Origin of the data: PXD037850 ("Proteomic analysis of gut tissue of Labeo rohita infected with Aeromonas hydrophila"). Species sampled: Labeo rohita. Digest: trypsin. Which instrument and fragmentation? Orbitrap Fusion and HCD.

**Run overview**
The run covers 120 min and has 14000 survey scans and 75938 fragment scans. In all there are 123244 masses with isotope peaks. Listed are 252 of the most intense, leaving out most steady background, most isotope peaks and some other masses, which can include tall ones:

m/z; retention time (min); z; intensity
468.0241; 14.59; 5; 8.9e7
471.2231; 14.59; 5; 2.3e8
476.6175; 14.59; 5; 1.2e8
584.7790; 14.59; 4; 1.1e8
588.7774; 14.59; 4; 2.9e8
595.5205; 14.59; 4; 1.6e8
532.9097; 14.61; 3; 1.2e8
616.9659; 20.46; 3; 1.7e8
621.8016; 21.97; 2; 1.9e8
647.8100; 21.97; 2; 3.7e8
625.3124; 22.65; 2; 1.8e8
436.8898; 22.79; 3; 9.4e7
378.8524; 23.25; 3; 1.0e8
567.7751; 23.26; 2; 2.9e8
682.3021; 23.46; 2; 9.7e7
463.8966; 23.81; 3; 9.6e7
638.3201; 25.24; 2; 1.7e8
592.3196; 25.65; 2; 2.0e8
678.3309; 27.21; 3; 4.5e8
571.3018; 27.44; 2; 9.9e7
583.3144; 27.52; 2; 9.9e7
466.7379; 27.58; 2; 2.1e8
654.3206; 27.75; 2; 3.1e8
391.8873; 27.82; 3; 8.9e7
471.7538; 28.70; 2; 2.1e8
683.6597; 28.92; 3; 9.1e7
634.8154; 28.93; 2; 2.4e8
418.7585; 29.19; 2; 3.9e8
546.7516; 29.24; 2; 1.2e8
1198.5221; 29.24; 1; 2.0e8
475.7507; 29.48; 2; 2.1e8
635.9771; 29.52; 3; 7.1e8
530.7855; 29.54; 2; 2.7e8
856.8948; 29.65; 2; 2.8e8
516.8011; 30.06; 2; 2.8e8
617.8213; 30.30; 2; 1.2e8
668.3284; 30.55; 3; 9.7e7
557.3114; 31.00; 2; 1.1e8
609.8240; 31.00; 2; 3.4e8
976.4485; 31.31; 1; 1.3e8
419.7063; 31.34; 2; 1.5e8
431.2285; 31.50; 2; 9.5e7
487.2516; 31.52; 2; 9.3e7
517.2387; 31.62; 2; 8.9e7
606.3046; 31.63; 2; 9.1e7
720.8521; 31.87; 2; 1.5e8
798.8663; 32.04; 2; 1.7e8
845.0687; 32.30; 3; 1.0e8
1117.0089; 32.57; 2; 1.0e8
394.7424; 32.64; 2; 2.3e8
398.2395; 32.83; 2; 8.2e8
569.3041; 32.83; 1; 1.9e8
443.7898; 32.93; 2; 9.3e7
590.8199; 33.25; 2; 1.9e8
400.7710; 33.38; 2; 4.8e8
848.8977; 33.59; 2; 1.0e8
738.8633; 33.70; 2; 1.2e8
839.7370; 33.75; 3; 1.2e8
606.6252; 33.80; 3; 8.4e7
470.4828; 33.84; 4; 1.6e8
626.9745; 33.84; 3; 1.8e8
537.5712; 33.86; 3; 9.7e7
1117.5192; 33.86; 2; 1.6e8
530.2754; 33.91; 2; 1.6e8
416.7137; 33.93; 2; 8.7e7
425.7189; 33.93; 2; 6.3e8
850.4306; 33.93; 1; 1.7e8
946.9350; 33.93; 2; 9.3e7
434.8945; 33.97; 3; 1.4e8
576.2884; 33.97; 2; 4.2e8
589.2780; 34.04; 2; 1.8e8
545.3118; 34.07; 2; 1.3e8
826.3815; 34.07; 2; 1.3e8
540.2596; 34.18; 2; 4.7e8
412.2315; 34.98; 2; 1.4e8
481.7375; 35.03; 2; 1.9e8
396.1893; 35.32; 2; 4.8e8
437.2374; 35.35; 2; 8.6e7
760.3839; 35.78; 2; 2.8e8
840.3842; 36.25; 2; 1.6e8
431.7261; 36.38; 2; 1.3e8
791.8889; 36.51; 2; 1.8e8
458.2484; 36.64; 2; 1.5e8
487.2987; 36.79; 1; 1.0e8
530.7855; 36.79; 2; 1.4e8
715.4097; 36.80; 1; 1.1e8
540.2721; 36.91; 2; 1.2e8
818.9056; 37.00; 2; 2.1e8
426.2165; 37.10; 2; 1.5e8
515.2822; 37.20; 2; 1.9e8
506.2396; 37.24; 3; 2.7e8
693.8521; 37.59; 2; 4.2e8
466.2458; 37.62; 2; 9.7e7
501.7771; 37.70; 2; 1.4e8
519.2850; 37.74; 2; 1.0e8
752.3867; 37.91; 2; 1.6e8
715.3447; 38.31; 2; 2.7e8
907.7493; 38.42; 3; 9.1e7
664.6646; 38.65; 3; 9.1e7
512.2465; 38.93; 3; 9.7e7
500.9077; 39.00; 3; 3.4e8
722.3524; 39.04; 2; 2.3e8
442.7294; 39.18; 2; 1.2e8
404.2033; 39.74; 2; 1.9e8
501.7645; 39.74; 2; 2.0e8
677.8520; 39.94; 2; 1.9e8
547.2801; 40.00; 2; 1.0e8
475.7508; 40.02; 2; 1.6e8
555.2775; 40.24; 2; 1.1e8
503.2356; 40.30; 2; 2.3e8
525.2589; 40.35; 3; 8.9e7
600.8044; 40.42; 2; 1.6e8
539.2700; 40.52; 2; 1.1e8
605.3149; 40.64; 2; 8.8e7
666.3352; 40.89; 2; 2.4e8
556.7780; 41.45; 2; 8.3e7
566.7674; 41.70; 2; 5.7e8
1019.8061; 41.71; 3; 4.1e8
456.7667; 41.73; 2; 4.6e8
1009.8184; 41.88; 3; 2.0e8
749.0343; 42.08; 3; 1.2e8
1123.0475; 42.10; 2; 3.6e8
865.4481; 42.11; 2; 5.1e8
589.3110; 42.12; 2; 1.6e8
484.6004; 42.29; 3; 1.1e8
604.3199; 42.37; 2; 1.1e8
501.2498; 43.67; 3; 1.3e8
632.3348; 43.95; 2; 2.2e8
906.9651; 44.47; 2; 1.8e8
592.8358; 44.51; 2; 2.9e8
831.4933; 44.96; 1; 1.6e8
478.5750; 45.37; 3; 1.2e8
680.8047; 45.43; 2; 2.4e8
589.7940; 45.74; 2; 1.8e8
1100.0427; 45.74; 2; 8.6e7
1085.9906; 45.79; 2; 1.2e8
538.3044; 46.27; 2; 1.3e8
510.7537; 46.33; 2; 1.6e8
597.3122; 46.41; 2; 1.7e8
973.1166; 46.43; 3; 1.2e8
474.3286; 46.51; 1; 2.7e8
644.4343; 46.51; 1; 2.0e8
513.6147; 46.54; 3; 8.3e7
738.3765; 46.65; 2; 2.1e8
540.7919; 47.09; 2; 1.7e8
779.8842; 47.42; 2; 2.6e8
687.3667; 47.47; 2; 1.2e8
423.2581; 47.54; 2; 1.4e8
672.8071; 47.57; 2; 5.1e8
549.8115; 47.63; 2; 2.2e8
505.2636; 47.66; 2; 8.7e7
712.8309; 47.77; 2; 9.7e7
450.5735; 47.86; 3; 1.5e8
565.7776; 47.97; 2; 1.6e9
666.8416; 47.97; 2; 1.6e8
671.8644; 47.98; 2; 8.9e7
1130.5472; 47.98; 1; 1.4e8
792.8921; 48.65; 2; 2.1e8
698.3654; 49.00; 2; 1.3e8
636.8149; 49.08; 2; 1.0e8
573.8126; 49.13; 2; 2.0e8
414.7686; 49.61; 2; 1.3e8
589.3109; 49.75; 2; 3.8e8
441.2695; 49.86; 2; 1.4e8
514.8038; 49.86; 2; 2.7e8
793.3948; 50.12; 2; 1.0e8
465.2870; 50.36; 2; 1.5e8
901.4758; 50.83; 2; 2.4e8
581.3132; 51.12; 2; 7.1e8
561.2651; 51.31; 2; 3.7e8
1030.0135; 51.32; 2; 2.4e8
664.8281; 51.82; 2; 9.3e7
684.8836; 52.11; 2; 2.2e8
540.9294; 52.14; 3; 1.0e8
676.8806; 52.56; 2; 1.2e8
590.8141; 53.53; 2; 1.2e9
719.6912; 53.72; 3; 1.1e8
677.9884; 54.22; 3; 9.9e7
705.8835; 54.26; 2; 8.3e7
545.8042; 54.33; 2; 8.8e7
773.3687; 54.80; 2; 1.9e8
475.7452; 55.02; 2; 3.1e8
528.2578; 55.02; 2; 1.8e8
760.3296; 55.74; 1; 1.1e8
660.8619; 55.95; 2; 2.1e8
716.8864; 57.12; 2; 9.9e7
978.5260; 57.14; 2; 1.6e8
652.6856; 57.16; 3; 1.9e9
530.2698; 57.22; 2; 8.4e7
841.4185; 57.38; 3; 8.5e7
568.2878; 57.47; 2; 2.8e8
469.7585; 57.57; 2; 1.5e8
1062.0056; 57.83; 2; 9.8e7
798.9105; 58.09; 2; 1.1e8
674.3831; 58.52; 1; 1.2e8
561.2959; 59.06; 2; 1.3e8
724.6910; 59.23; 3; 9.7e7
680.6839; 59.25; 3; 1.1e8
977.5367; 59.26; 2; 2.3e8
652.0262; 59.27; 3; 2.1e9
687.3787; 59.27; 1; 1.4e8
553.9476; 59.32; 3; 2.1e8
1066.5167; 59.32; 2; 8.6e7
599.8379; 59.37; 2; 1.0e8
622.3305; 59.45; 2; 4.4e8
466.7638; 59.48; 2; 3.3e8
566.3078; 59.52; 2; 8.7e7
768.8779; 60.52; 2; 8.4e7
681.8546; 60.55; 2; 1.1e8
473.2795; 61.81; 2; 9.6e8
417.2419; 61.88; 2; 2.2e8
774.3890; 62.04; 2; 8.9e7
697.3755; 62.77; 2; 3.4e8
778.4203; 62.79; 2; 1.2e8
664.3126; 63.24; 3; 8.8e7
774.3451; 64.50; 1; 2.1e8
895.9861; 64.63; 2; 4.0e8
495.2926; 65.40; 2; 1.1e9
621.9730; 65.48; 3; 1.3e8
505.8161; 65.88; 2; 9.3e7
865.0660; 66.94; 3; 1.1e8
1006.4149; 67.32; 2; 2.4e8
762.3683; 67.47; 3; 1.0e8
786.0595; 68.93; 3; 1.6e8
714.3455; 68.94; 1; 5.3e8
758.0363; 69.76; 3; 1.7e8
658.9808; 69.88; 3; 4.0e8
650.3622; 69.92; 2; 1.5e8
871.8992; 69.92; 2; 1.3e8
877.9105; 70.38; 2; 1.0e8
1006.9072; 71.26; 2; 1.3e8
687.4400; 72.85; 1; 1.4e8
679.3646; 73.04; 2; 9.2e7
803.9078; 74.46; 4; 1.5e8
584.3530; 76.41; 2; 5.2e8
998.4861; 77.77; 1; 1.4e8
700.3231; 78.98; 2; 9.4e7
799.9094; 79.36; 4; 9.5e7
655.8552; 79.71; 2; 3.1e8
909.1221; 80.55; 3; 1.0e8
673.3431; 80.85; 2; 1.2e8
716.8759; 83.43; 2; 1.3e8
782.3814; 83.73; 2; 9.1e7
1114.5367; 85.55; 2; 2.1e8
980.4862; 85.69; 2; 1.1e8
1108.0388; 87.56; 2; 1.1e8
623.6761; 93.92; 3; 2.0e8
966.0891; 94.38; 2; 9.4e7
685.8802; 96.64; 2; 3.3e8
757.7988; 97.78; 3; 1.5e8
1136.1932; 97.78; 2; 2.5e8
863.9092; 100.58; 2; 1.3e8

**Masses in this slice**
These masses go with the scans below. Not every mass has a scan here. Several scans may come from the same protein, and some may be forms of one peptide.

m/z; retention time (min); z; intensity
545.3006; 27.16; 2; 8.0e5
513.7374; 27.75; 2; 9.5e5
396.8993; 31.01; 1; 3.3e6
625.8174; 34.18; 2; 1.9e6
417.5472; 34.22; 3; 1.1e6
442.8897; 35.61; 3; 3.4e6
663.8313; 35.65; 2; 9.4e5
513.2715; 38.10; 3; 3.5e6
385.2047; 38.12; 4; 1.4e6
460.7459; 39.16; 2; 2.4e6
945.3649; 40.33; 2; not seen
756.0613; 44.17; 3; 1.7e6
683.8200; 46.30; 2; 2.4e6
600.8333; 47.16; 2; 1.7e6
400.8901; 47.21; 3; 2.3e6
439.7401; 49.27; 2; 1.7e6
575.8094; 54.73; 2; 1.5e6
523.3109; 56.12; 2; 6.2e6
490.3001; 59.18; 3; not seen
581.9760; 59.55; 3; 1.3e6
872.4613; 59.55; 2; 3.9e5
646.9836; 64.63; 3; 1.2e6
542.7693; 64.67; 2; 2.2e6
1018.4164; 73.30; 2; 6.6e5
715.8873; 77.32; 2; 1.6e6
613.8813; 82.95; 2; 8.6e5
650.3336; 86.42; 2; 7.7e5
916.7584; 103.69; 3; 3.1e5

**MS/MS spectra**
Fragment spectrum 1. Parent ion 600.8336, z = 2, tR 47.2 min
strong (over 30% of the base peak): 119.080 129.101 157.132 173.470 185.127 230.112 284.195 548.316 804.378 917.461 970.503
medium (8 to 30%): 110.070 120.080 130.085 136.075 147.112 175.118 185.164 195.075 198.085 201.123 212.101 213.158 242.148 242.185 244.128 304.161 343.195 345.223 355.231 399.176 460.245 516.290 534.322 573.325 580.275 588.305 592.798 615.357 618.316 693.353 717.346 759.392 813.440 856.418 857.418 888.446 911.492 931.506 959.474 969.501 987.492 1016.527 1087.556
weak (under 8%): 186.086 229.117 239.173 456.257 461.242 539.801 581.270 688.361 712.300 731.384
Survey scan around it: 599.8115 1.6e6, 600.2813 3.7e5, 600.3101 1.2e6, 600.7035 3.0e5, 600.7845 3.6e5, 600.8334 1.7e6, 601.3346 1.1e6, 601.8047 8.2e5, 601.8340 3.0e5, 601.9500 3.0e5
Proposed sequence: LAVISEQGVER [99%]
Source protein: Proteasome subunit beta (ROHU_031892, A0A498LJQ3)
Annotated peaks: 175.118 [y1 +R]; 304.161 [y2 +E]; 460.245 [y4 +GV]; 588.305 [y5 +Q]; 717.346 [y6 +E]; 804.378 [y7 +S]; 917.461 [y8 +I]; 1016.527 [y9 +V]; 1087.556 [y10 +A]; 185.127 [b2 +LA]; 284.195 [b3 +V]; 157.132 [a2]
Likely co-fragmented peptide: TQLYINSTMK, 2+, precursor 599.81. Ions: 147.112 [y1]; 230.112 [b2]; 343.195 [b3]; 580.275 [y5]; 693.353 [y6]; 856.418 [y7]; 969.501 [y8]

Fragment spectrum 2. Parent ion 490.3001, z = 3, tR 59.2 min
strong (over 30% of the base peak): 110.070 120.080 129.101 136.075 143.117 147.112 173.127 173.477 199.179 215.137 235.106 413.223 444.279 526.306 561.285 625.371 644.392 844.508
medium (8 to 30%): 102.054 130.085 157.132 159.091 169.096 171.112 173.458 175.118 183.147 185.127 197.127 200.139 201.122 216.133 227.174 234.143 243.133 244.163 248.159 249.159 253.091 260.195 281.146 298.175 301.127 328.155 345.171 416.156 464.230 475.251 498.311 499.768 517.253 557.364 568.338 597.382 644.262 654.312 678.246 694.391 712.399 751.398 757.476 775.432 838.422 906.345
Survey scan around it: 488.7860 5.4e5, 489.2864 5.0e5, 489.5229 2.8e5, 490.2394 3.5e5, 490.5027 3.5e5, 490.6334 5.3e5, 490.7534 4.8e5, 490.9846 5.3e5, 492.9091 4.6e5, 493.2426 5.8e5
Proposed sequence: RGQALVSLSLPVTK [99%]
Source protein: Complement C3-like protein (ROHU_036504, A0A498MYP0)
Annotated peaks: 147.112 [y1 +K]; 248.159 [y2 +T]; 444.279 [y4 +PV]; 557.364 [y5 +L]; 644.392 [y6 +S]; 757.476 [y7 +L]; 844.508 [y8 +S]; 413.223 [b4]; 526.306 [b5 +L]; 625.371 [b6 +V]; 712.399 [b7 +S]; 129.101 [y1-H2O]; 130.085 [y1-NH3]; 694.391 [b7-H2O]; 498.311 [a5]; 597.382 [a6]; 298.175 [int SLP]

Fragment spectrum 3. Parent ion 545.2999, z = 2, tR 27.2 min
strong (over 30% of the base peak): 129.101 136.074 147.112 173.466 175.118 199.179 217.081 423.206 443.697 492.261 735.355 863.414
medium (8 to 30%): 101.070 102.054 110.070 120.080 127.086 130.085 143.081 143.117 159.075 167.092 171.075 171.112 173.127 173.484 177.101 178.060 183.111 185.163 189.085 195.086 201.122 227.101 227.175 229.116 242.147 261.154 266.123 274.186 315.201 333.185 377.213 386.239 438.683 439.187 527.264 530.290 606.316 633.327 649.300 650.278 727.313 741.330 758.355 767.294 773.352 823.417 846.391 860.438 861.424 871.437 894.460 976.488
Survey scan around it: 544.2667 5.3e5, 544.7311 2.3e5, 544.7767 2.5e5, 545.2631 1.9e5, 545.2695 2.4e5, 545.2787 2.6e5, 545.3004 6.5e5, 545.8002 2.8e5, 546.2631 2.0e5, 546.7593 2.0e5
Proposed sequence: no confident match

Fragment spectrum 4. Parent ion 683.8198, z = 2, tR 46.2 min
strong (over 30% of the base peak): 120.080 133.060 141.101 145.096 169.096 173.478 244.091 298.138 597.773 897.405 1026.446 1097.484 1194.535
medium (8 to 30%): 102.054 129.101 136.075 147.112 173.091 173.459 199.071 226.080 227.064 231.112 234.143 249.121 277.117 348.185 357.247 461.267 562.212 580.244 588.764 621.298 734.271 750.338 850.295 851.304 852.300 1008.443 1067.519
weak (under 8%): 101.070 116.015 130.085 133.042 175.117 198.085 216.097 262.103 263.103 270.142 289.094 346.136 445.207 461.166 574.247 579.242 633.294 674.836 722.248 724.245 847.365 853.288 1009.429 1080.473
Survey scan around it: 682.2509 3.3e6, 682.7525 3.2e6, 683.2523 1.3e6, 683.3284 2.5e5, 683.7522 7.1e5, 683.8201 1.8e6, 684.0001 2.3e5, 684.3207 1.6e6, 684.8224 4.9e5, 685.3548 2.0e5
Proposed sequence: TAPAEFEC[+57.0215]INSK [99%]
Source protein: Copine-3 (H4Q32_020021, A0ABQ8LF95)
Annotated peaks: 147.112 [y1 +K]; 234.143 [y2 +S]; 348.185 [y3 +N]; 461.267 [y4 +I]; 621.298 [y5 +C[+57.0215]]; 750.338 [y6 +E]; 897.405 [y7 +F]; 1026.446 [y8 +E]; 1097.484 [y9 +A]; 1194.535 [y10 +P]; 597.773 [y10^2+]; 633.294 [y11^2+ +A]; 173.091 [b2 +TA]; 270.142 [b3 +P]; 129.101 [y1-H2O]; 130.085 [y1-NH3]; 1008.443 [y8-H2O]; 1009.429 [y8-NH3]; 588.764 [y10-H2O^2+]; 145.096 [a2]; 141.101 [int AP-CO]; 169.096 [int AP]; 249.121 [int EF-CO]; 277.117 [int EF]; 298.138 [int PAE]; 445.207 [int PAEF]; 574.247 [int PAEFE]; 734.271 [int PAEFEC[+57.0215]]; 102.054 [E immonium]; 120.080 [F immonium]; 133.042 [C(cam) immonium]

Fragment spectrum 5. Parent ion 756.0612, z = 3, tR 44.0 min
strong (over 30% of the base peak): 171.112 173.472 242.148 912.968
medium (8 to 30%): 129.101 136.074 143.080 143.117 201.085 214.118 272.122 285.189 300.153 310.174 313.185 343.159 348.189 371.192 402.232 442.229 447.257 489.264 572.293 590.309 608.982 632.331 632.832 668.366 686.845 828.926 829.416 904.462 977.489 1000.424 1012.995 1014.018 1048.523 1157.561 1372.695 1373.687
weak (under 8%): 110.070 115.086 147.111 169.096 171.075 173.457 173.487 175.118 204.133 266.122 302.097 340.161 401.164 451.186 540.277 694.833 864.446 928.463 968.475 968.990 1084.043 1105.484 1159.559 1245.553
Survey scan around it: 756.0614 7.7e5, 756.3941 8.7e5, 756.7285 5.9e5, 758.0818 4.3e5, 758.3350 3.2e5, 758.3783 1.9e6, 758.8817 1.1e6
Proposed sequence: VAAAEPAGNLSKPDQNLTSPTGK [99%]
Source protein: Xin actin-binding repeat-containing protein 1 (H4Q32_020214, A0ABQ8LFN9)
Annotated peaks: 147.111 [y1 +K]; 204.133 [y2 +G]; 402.232 [y4 +PT]; 489.264 [y5 +S]; 590.309 [y6 +T]; 1157.561 [y11]; 1372.695 [y13 +SK]; 686.845 [y13^2+]; 828.926 [y16^2+ +GNL]; 864.446 [y17^2+ +A]; 912.968 [y18^2+ +P]; 977.489 [y19^2+ +E]; 1048.523 [y21^2+ +AA]; 1084.043 [y22^2+ +A]; 171.112 [b2 +VA]; 242.148 [b3 +A]; 313.185 [b4 +A]; 442.229 [b5 +E]; 129.101 [y1-H2O]; 572.293 [y6-H2O]; 928.463 [y9-NH3]; 904.462 [y18-NH3^2+]; 968.475 [y19-H2O^2+]; 143.117 [a2]; 285.189 [a4]; 115.086 [int AA-CO]; 143.080 [int AA]; 169.096 [int PA]; 201.085 [int AE]; 214.118 [int AAA]; 272.122 [int AAE]; 340.161 [int PAGN]; 343.159 [int AAAE]; 540.277 [int PAGNLS]; 1373.687 [y13 isotope]

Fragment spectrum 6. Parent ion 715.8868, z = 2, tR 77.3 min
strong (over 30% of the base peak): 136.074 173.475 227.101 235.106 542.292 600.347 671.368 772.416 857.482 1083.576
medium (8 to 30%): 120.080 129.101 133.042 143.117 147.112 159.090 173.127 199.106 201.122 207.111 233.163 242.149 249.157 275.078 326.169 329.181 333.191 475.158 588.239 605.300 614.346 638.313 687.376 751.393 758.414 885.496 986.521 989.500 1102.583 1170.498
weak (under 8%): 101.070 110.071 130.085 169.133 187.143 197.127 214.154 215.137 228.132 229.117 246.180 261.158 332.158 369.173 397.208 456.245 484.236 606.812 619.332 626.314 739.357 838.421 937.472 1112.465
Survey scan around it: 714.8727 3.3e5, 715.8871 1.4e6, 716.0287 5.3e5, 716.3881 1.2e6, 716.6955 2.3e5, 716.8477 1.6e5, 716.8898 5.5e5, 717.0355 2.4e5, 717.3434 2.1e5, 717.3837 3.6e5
Proposed sequence: YAIPEVASPGIWK [99%]
Source protein: Complement C3-like protein (ROHU_036504, A0A498MYP0)
Annotated peaks: 147.112 [y1 +K]; 333.191 [y2 +W]; 600.347 [y5 +PGI]; 687.376 [y6 +S]; 758.414 [y7 +A]; 857.482 [y8 +V]; 986.521 [y9 +E]; 1083.576 [y10 +P]; 542.292 [y10^2+]; 235.106 [b2 +YA]; 129.101 [y1-H2O]; 130.085 [y1-NH3]; 207.111 [a2]; 199.106 [int PE-CO]; 201.122 [int EV-CO]; 227.101 [int PE]; 229.117 [int EV]; 326.169 [int PEV]; 397.208 [int PEVA]; 484.236 [int PEVAS]; 136.074 [Y immonium]; 159.090 [W immonium]
Likely co-fragmented peptide: GGC[+57.0215]EAIVDTGTSLITGPAAEVK, 3+, precursor 716.03. Ions: 246.180 [y2]; 275.078 [b3]; 475.158 [b5]; 588.239 [b6]; 614.346 [y6]; 671.368 [y7]; 772.416 [y8]; 885.496 [y9]

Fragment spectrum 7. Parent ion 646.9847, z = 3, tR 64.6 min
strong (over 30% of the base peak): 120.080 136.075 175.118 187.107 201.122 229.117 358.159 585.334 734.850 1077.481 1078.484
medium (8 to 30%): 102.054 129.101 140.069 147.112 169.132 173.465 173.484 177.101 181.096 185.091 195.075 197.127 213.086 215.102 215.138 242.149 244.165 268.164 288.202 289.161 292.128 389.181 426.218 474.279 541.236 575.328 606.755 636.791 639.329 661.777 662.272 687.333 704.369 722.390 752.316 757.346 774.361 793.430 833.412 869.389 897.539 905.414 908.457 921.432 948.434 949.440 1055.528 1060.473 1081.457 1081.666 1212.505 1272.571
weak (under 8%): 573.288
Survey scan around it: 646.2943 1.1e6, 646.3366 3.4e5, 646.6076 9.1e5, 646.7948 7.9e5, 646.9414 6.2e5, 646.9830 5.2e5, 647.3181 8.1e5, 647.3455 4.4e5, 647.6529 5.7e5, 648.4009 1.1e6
Proposed sequence: VEELPVGC[+57.0215]FDAHPALER [99%]
Source protein: Leucine-rich alpha-2-glyco-like protein (ROHU_027558, A0A498M2U1)
Annotated peaks: 175.118 [y1 +R]; 585.334 [y5]; 722.390 [y6 +H]; 793.430 [y7 +A]; 908.457 [y8 +D]; 1055.528 [y9 +F]; 1272.571 [y11 +GC[+57.0215]]; 636.791 [y11^2+]; 734.850 [y13^2+ +PV]; 229.117 [b2 +VE]; 358.159 [b3 +E]; 201.122 [a2]; 102.054 [E immonium]; 120.080 [F immonium]
Likely co-fragmented peptide: DVEDEETWIR, 2+, precursor 646.29. Ions: 215.102 [b2]; 288.202 [y2]; 474.279 [y3]; 575.328 [y4]; 704.369 [y5]; 833.412 [y6]; 948.434 [y7]; 1077.481 [y8]

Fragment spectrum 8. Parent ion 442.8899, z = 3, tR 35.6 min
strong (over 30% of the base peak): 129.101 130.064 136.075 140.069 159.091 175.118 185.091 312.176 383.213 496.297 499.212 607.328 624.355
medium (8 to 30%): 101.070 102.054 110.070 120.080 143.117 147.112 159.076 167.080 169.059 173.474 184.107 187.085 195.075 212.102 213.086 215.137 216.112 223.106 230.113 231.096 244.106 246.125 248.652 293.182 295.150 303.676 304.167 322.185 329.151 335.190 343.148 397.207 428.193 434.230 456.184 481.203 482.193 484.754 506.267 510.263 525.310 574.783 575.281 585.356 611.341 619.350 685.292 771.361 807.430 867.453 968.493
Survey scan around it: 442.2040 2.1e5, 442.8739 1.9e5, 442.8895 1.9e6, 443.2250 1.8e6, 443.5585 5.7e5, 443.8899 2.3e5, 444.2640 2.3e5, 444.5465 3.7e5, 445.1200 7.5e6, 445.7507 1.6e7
Proposed sequence: QTETGWQLAHR [99%]
Source protein: Copine-3 (H4Q32_020021, A0ABQ8LF95)
Annotated peaks: 175.118 [y1 +R]; 312.176 [y2 +H]; 383.213 [y3 +A]; 496.297 [y4 +L]; 248.652 [y4^2+]; 624.355 [y5 +Q]; 867.453 [y7 +GW]; 434.230 [y7^2+]; 968.493 [y8 +T]; 484.754 [y8^2+]; 230.113 [b2 +QT]; 295.150 [y2-NH3]; 607.328 [y5-NH3]; 304.167 [y5-NH3^2+]; 397.207 [y6-NH3^2+]; 212.102 [b2-H2O]; 213.086 [b2-NH3]; 499.212 [b5-H2O]; 685.292 [b6-H2O]; 101.070 [a1]; 159.076 [int TG]; 216.112 [int GW-CO]; 231.096 [int TE]; 244.106 [int GW]; 322.185 [int LAH]; 102.054 [E immonium]; 110.070 [H immonium]; 159.091 [W immonium]

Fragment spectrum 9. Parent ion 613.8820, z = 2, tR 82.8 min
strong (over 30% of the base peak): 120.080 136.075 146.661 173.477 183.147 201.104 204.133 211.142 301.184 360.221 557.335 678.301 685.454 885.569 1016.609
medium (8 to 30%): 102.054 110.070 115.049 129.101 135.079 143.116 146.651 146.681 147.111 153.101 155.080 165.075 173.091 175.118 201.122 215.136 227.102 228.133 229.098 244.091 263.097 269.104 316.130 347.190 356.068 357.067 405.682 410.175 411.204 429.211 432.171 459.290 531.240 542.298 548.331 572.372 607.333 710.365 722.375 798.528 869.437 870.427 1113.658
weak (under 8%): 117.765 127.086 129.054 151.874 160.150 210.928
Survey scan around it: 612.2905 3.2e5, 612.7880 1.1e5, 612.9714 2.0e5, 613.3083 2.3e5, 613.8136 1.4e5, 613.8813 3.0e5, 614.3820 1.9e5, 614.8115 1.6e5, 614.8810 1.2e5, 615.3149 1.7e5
Proposed sequence: LPMSIIIVGVGK [99%]
Source protein: Copine-3 (H4Q32_020021, A0ABQ8LF95)
Annotated peaks: 147.111 [y1 +K]; 204.133 [y2 +G]; 360.221 [y4 +GV]; 459.290 [y5 +V]; 572.372 [y6 +I]; 685.454 [y7 +I]; 885.569 [y9 +SI]; 1016.609 [y10 +M]; 1113.658 [y11 +P]; 557.335 [y11^2+]; 211.142 [b2 +LP]; 429.211 [b4 +MS]; 542.298 [b5 +I]; 129.101 [y1-H2O]; 548.331 [y11-H2O^2+]; 411.204 [b4-H2O]; 183.147 [a2]; 316.130 [int PMS]

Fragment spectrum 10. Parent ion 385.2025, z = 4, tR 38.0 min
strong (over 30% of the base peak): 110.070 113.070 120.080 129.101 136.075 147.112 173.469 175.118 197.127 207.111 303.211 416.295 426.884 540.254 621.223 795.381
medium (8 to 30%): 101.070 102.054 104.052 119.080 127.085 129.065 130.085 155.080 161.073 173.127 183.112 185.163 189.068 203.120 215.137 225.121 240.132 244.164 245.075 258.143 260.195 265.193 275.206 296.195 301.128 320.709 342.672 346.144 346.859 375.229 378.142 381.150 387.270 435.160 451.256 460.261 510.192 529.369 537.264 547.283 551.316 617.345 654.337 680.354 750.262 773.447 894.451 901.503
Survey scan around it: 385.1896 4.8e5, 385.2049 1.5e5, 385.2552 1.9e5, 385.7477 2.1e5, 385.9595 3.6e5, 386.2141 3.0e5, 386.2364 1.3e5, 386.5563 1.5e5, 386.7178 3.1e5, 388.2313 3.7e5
Proposed sequence: ELQEHGADELLKR [90%]
Source protein: Arp2/3 complex 34 kDa subunit (H4Q32_008561, A0ABQ8MDC7)
Annotated peaks: 175.118 [y1 +R]; 303.211 [y2 +K]; 416.295 [y3 +L]; 265.193 [y4^2+ +L]; 773.447 [y6 +DE]; 901.503 [y8 +GA]; 451.256 [y8^2+]; 346.859 [y9^3+ +H]; 320.709 [y5-H2O^2+]; 225.121 [b2-H2O]; 102.054 [a1]; 215.137 [a2]; 381.150 [int HGAD]; 101.070 [Q immonium]; 110.070 [H immonium]
Likely co-fragmented peptide: AGMVDEFEKK, 3+, precursor 385.19. Ions: 129.065 [b2]; 147.112 [y1]; 275.206 [y2]; 551.316 [y4]; 680.354 [y5]; 795.381 [y6]; 894.451 [y7]

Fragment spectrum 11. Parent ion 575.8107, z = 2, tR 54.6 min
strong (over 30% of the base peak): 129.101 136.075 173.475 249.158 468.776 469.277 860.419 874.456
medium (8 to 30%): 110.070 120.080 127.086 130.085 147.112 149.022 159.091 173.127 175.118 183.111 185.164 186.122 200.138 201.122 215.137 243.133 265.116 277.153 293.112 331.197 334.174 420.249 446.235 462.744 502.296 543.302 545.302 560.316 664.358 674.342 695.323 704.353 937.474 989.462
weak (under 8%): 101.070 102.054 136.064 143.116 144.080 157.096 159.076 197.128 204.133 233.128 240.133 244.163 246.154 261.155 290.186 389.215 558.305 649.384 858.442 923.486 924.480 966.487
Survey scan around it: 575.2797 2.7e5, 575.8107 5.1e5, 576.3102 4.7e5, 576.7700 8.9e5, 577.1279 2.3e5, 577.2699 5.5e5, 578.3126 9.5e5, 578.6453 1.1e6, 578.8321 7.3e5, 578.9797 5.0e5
Proposed sequence: YIGISDLQNK [99%]
Source protein: Complement C3-like protein (ROHU_036504, A0A498MYP0)
Annotated peaks: 147.112 [y1 +K]; 261.155 [y2 +N]; 389.215 [y3 +Q]; 502.296 [y4 +L]; 704.353 [y6 +SD]; 874.456 [y8 +GI]; 277.153 [b2 +YI]; 334.174 [b3 +G]; 129.101 [y1-H2O]; 130.085 [y1-NH3]; 249.158 [a2]; 101.070 [Q immonium]; 136.075 [Y immonium]

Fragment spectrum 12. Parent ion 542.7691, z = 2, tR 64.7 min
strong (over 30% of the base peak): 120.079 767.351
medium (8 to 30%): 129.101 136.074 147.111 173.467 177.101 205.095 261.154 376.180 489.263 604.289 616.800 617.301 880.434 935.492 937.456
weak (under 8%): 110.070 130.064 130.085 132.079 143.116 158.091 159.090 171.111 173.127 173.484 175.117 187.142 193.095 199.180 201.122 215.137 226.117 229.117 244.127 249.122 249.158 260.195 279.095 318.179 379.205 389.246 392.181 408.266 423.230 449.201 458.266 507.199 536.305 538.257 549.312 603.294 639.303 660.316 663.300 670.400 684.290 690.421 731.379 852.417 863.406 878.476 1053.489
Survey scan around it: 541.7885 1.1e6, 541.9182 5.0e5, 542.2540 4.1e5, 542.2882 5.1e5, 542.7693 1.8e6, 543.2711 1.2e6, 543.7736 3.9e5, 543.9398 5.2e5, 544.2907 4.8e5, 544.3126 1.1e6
Proposed sequence: FGLYDIDNK [99%]
Source protein: Copine-3 (H4Q32_020021, A0ABQ8LF95)
Annotated peaks: 147.111 [y1 +K]; 261.154 [y2 +N]; 376.180 [y3 +D]; 489.263 [y4 +I]; 604.289 [y5 +D]; 767.351 [y6 +Y]; 880.434 [y7 +L]; 937.456 [y8 +G]; 205.095 [b2 +FG]; 318.179 [b3 +L]; 129.101 [y1-H2O]; 130.085 [y1-NH3]; 244.127 [y2-NH3]; 863.406 [y7-NH3]; 177.101 [a2]; 143.116 [int GL-CO]; 171.111 [int GL]; 201.122 [int DI-CO]; 229.117 [int DI]; 279.095 [int YD]; 392.181 [int LYD]; 449.201 [int GLYD]; 120.079 [F immonium]; 136.074 [Y immonium]

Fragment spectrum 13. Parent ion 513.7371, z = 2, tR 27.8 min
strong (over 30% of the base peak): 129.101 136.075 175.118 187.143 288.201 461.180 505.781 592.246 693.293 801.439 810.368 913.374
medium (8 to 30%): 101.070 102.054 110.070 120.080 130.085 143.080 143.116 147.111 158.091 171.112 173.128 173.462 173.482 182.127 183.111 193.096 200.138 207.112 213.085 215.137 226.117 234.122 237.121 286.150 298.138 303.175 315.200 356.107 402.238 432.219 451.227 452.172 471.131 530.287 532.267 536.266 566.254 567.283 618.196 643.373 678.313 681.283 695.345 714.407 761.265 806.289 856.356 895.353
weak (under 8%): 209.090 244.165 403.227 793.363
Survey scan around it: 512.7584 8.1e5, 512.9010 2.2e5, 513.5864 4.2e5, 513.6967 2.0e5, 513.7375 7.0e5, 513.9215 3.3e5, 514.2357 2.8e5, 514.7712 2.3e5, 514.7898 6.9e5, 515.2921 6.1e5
Proposed sequence: LGYTC[+57.0215]EQR [99%]
Source protein: Complement C3-like protein (ROHU_036504, A0A498MYP0)
Annotated peaks: 175.118 [y1 +R]; 303.175 [y2 +Q]; 432.219 [y3 +E]; 592.246 [y4 +C[+57.0215]]; 693.293 [y5 +T]; 856.356 [y6 +Y]; 913.374 [y7 +G]; 171.112 [b2 +LG]; 158.091 [y1-NH3]; 286.150 [y2-NH3]; 143.116 [a2]; 101.070 [Q immonium]; 102.054 [E immonium]; 136.075 [Y immonium]

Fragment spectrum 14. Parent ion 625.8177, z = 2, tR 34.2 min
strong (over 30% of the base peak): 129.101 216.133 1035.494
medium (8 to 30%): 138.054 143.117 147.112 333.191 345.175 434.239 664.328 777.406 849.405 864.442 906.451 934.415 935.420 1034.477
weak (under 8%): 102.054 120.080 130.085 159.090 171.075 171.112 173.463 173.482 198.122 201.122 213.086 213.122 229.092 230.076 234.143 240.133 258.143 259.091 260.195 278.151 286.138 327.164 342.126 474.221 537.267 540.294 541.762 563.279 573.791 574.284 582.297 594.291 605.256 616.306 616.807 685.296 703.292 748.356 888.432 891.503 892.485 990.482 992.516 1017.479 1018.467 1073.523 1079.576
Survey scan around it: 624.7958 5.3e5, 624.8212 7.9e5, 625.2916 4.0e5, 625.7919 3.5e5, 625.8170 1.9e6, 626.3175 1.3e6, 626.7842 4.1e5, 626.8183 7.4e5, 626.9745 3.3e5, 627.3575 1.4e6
Proposed sequence: SKEELTETWK [99%]
Source protein: Deoxynucleoside triphosphate triphosphohydrolase SAMHD1-like protein (ROHU_017009, A0A498NI29)
Annotated peaks: 147.112 [y1 +K]; 333.191 [y2 +W]; 434.239 [y3 +T]; 563.279 [y4 +E]; 664.328 [y5 +T]; 777.406 [y6 +L]; 906.451 [y7 +E]; 1035.494 [y8 +E]; 582.297 [y9^2+ +K]; 216.133 [b2 +SK]; 345.175 [b3 +E]; 474.221 [b4 +E]; 129.101 [y1-H2O]; 130.085 [y1-NH3]; 1017.479 [y8-H2O]; 1018.467 [y8-NH3]; 198.122 [b2-H2O]; 327.164 [b3-H2O]; 616.807 [precursor-H2O^2+]; 240.133 [int KE-H2O]; 258.143 [int KE]; 259.091 [int EE]; 102.054 [E immonium]; 159.090 [W immonium]

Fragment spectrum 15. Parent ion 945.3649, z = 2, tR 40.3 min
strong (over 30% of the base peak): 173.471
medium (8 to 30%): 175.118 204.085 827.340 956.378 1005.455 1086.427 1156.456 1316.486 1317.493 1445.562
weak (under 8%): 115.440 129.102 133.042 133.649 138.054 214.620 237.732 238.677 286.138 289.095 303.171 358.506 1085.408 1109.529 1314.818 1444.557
Proposed sequence: GDLC[+57.0215]QC[+57.0215]AEENC[+57.0215]SYQR [99%]
Source protein: Complement C3-like protein (ROHU_036504, A0A498MYP0)
Annotated peaks: 175.118 [y1 +R]; 303.171 [y2 +Q]; 827.340 [y6]; 956.378 [y7 +E]; 1085.408 [y8 +E]; 1156.456 [y9 +A]; 1316.486 [y10 +C[+57.0215]]; 1444.557 [y11 +Q]; 286.138 [b3 +GDL]; 133.042 [C(cam) immonium]; 1317.493 [y10 isotope]; 1445.562 [y11 isotope]

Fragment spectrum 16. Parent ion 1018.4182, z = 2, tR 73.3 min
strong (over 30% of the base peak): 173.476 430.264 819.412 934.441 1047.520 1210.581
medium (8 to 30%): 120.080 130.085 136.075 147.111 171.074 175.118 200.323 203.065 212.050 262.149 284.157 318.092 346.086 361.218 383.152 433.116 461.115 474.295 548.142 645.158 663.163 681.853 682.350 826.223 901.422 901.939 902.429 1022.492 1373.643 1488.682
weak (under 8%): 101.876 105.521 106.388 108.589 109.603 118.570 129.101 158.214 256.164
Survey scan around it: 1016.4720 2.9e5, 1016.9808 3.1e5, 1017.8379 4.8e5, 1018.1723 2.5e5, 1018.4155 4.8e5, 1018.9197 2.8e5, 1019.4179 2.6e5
Proposed sequence: SDDDDDYYIDSEEIVSR [99%]
Source protein: Complement C3-like protein (ROHU_036504, A0A498MYP0)
Annotated peaks: 175.118 [y1 +R]; 262.149 [y2 +S]; 361.218 [y3 +V]; 474.295 [y4 +I]; 819.412 [y7 +SEE]; 934.441 [y8 +D]; 1047.520 [y9 +I]; 1210.581 [y10 +Y]; 1373.643 [y11 +Y]; 1488.682 [y12 +D]; 203.065 [b2 +SD]; 318.092 [b3 +D]; 433.116 [b4 +D]; 548.142 [b5 +D]; 663.163 [b6 +D]; 826.223 [b7 +Y]; 645.158 [b6-H2O]; 346.086 [int DDD]; 136.075 [Y immonium]

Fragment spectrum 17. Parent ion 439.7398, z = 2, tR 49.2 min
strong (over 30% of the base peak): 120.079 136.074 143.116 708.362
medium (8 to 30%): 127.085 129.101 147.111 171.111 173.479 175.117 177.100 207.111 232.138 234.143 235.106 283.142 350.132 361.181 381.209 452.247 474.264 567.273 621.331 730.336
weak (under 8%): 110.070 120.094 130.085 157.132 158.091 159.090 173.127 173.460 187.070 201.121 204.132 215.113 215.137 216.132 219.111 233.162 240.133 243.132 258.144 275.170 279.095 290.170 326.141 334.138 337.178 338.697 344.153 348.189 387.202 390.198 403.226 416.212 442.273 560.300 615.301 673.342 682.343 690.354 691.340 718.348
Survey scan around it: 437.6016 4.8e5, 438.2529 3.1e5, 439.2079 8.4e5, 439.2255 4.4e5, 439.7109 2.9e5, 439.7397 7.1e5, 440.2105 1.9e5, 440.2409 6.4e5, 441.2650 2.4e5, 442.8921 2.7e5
Proposed sequence: AVSFLEGR [99%]
Source protein: Complement C3-like protein (ROHU_036504, A0A498MYP0)
Annotated peaks: 175.117 [y1 +R]; 232.138 [y2 +G]; 361.181 [y3 +E]; 474.264 [y4 +L]; 621.331 [y5 +F]; 708.362 [y6 +S]; 171.111 [b2 +AV]; 258.144 [b3 +S]; 158.091 [y1-NH3]; 215.113 [y2-NH3]; 344.153 [y3-NH3]; 690.354 [y6-H2O]; 691.340 [y6-NH3]; 240.133 [b3-H2O]; 387.202 [b4-H2O]; 143.116 [a2]; 187.070 [int EG]; 207.111 [int SF-CO]; 215.137 [int LE-CO]; 235.106 [int SF]; 243.132 [int LE]; 348.189 [int SFL]; 390.198 [int FLE]; 120.079 [F immonium]
Likely co-fragmented peptide: FYDAFSK, 2+, precursor 439.21. Ions: 147.111 [y1]; 234.143 [y2]; 381.209 [y3]; 452.247 [y4]; 567.273 [y5]; 730.336 [y6]

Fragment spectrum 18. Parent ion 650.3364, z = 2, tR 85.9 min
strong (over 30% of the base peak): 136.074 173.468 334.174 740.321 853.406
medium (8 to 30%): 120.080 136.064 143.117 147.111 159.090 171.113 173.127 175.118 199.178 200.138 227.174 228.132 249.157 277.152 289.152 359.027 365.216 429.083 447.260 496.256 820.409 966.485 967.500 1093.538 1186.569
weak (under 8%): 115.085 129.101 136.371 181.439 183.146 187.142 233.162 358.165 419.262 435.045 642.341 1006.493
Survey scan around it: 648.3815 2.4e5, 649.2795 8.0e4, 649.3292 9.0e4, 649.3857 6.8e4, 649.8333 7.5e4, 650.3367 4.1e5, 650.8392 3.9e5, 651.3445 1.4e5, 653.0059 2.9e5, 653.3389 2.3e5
Proposed sequence: IGYIIEDMFAK [99%]
Source protein: Deoxynucleoside triphosphate triphosphohydrolase SAMHD1-like protein (ROHU_017009, A0A498NI29)
Annotated peaks: 147.111 [y1 +K]; 365.216 [y3 +FA]; 496.256 [y4 +M]; 740.321 [y6 +ED]; 853.406 [y7 +I]; 966.485 [y8 +I]; 1186.569 [y10 +GY]; 171.113 [b2 +IG]; 334.174 [b3 +Y]; 447.260 [b4 +I]; 129.101 [y1-H2O]; 200.138 [y2-H2O]; 143.117 [a2]; 419.262 [a4]; 199.178 [int II-CO]; 227.174 [int II]; 249.157 [int YI-CO]; 277.152 [int YI]; 120.080 [F immonium]; 136.074 [Y immonium]

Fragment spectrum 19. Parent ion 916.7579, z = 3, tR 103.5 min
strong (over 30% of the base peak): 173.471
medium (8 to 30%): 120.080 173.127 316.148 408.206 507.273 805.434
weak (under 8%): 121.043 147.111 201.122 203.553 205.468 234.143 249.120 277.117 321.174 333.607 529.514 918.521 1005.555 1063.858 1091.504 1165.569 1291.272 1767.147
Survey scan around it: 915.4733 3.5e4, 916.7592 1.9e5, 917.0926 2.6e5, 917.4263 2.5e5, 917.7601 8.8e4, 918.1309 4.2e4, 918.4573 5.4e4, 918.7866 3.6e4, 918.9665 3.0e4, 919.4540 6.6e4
Proposed sequence: TVDLSDDDFLGEFEC[+57.0215]SLGQIVSSSK [90%]
Source protein: Copine-3 (H4Q32_020021, A0ABQ8LF95)
Annotated peaks: 147.111 [y1 +K]; 234.143 [y2 +S]; 321.174 [y3 +S]; 408.206 [y4 +S]; 507.273 [y5 +V]; 805.434 [y8 +GQI]; 918.521 [y9 +L]; 1005.555 [y10 +S]; 1165.569 [y11 +C[+57.0215]]; 201.122 [b2 +TV]; 316.148 [b3 +D]; 173.127 [a2]; 249.120 [int EF-CO]; 277.117 [int EF]; 120.080 [F immonium]

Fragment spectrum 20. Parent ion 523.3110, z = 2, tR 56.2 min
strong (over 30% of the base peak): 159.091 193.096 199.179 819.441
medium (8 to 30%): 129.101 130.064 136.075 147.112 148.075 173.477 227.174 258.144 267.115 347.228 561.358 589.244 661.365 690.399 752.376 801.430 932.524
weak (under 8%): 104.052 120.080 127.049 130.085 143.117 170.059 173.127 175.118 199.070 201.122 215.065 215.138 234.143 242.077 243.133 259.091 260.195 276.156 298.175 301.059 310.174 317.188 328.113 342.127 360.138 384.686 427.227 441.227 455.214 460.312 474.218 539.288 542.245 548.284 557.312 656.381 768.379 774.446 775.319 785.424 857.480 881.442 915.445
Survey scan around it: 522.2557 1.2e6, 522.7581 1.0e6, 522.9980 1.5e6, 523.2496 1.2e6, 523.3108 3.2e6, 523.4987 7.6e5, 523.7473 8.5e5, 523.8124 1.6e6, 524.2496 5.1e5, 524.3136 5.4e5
Proposed sequence: IIEETLSLK [99%]
Source protein: Arp2/3 complex 34 kDa subunit (H4Q32_008561, A0ABQ8MDC7)
Annotated peaks: 147.112 [y1 +K]; 260.195 [y2 +L]; 347.228 [y3 +S]; 460.312 [y4 +L]; 561.358 [y5 +T]; 690.399 [y6 +E]; 819.441 [y7 +E]; 932.524 [y8 +I]; 227.174 [b2 +II]; 129.101 [y1-H2O]; 130.085 [y1-NH3]; 801.430 [y7-H2O]; 199.179 [a2]; 173.127 [int LS-CO]; 201.122 [int LS]; 215.138 [int TL]; 243.133 [int IE]; 259.091 [int EE]; 342.127 [int EET-H2O]; 360.138 [int EET]

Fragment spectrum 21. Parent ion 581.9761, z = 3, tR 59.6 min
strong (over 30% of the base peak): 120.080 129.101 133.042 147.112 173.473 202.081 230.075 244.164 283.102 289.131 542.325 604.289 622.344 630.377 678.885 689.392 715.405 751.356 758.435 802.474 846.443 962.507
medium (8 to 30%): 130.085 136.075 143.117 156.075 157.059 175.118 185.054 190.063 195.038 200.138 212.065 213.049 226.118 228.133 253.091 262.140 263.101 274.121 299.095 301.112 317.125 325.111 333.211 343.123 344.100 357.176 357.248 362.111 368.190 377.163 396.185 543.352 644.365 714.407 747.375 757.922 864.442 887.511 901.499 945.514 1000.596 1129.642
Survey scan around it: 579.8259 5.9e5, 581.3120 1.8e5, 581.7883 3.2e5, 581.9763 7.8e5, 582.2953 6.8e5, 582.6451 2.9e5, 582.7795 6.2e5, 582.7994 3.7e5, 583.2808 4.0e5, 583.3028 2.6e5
Proposed sequence: DNSALNELEKPSISVK [99%]
Source protein: Xin actin-binding repeat-containing protein 1 (H4Q32_020214, A0ABQ8LFN9)
Annotated peaks: 147.112 [y1 +K]; 333.211 [y3 +SV]; 630.377 [y6 +PSI]; 887.511 [y8 +EK]; 1000.596 [y9 +L]; 1129.642 [y10 +E]; 622.344 [y11^2+ +N]; 678.885 [y12^2+ +L]; 714.407 [y13^2+ +A]; 757.922 [y14^2+ +S]; 230.075 [b2 +DN]; 129.101 [y1-H2O]; 130.085 [y1-NH3]; 212.065 [b2-H2O]; 213.049 [b2-NH3]; 299.095 [b3-H2O]; 202.081 [a2]; 357.176 [int LNE]
Likely co-fragmented peptide: EGNIFNIDDK, 2+, precursor 582.78. Ions: 262.140 [y2]; 301.112 [b3]; 377.163 [y3]; 604.289 [y5]; 751.356 [y6]; 864.442 [y7]

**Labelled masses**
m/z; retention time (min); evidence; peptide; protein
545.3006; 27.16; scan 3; unlabelled; -
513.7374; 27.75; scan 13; LGYTC[+57.0215]EQR; Complement C3-like protein (A0A498MYP0)
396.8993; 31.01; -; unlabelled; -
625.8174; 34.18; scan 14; SKEELTETWK; Deoxynucleoside triphosphate triphosphohydrolase SAMHD1-like protein (A0A498NI29)
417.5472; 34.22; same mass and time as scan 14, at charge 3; SKEELTETWK; Deoxynucleoside triphosphate triphosphohydrolase SAMHD1-like protein (A0A498NI29)
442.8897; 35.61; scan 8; QTETGWQLAHR; Copine-3 (A0ABQ8LF95)
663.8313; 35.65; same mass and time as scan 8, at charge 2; QTETGWQLAHR; Copine-3 (A0ABQ8LF95)
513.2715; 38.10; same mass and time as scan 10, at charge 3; ELQEHGADELLKR; Arp2/3 complex 34 kDa subunit (A0ABQ8MDC7)
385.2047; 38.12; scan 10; ELQEHGADELLKR; Arp2/3 complex 34 kDa subunit (A0ABQ8MDC7)
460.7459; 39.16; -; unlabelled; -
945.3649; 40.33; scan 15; GDLC[+57.0215]QC[+57.0215]AEENC[+57.0215]SYQR; Complement C3-like protein (A0A498MYP0)
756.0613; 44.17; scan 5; VAAAEPAGNLSKPDQNLTSPTGK; Xin actin-binding repeat-containing protein 1 (A0ABQ8LFN9)
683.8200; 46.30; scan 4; TAPAEFEC[+57.0215]INSK; Copine-3 (A0ABQ8LF95)
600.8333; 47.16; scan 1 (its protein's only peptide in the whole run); LAVISEQGVER; Proteasome subunit beta (A0A498LJQ3) (rests on one peptide)
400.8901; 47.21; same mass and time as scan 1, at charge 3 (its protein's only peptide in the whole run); LAVISEQGVER; Proteasome subunit beta (A0A498LJQ3) (rests on one peptide)
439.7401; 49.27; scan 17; AVSFLEGR; Complement C3-like protein (A0A498MYP0)
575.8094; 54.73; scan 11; YIGISDLQNK; Complement C3-like protein (A0A498MYP0)
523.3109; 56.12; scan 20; IIEETLSLK; Arp2/3 complex 34 kDa subunit (A0ABQ8MDC7)
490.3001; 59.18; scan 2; RGQALVSLSLPVTK; Complement C3-like protein (A0A498MYP0)
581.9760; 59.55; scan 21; DNSALNELEKPSISVK; Xin actin-binding repeat-containing protein 1 (A0ABQ8LFN9)
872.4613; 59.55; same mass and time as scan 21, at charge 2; DNSALNELEKPSISVK; Xin actin-binding repeat-containing protein 1 (A0ABQ8LFN9)
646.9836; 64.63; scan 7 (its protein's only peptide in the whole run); VEELPVGC[+57.0215]FDAHPALER; Leucine-rich alpha-2-glyco-like protein (A0A498M2U1) (rests on one peptide)
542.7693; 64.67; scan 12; FGLYDIDNK; Copine-3 (A0ABQ8LF95)
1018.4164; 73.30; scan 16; SDDDDDYYIDSEEIVSR; Complement C3-like protein (A0A498MYP0)
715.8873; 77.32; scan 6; YAIPEVASPGIWK; Complement C3-like protein (A0A498MYP0)
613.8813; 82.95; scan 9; LPMSIIIVGVGK; Copine-3 (A0ABQ8LF95)
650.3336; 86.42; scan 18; IGYIIEDMFAK; Deoxynucleoside triphosphate triphosphohydrolase SAMHD1-like protein (A0A498NI29)
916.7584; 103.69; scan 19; TVDLSDDDFLGEFEC[+57.0215]SLGQIVSSSK; Copine-3 (A0ABQ8LF95)

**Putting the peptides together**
- Scans 2, 6, 11, 13, 15, 16 and 17: 7 peptides of Complement C3-like protein (ROHU_036504, A0A498MYP0). These scans cover residues 193-205, 503-516, 650-657, 696-712, 1069-1076, 1405-1419 and 1542-1551 of its 1559 residues.
- Scans 4, 8, 9, 12 and 19: 5 peptides of Copine-3 (H4Q32_020021, A0ABQ8LF95). These scans cover residues 77-110, 168-178, 241-252 and 446-457 of its 541 residues.
- Scans 5 and 21: 2 peptides of Xin actin-binding repeat-containing protein 1 (H4Q32_020214, A0ABQ8LFN9). These scans cover residues 196-211 and 221-243 of its 1604 residues.
- Scans 10 and 20: 2 peptides of Arp2/3 complex 34 kDa subunit (H4Q32_008561, A0ABQ8MDC7). These scans cover residues 10-18 and 66-78 of its 293 residues.
- Scans 14 and 18: 2 peptides of Deoxynucleoside triphosphate triphosphohydrolase SAMHD1-like protein (ROHU_017009, A0A498NI29). These scans cover residues 136-146 and 225-234 of its 1222 residues.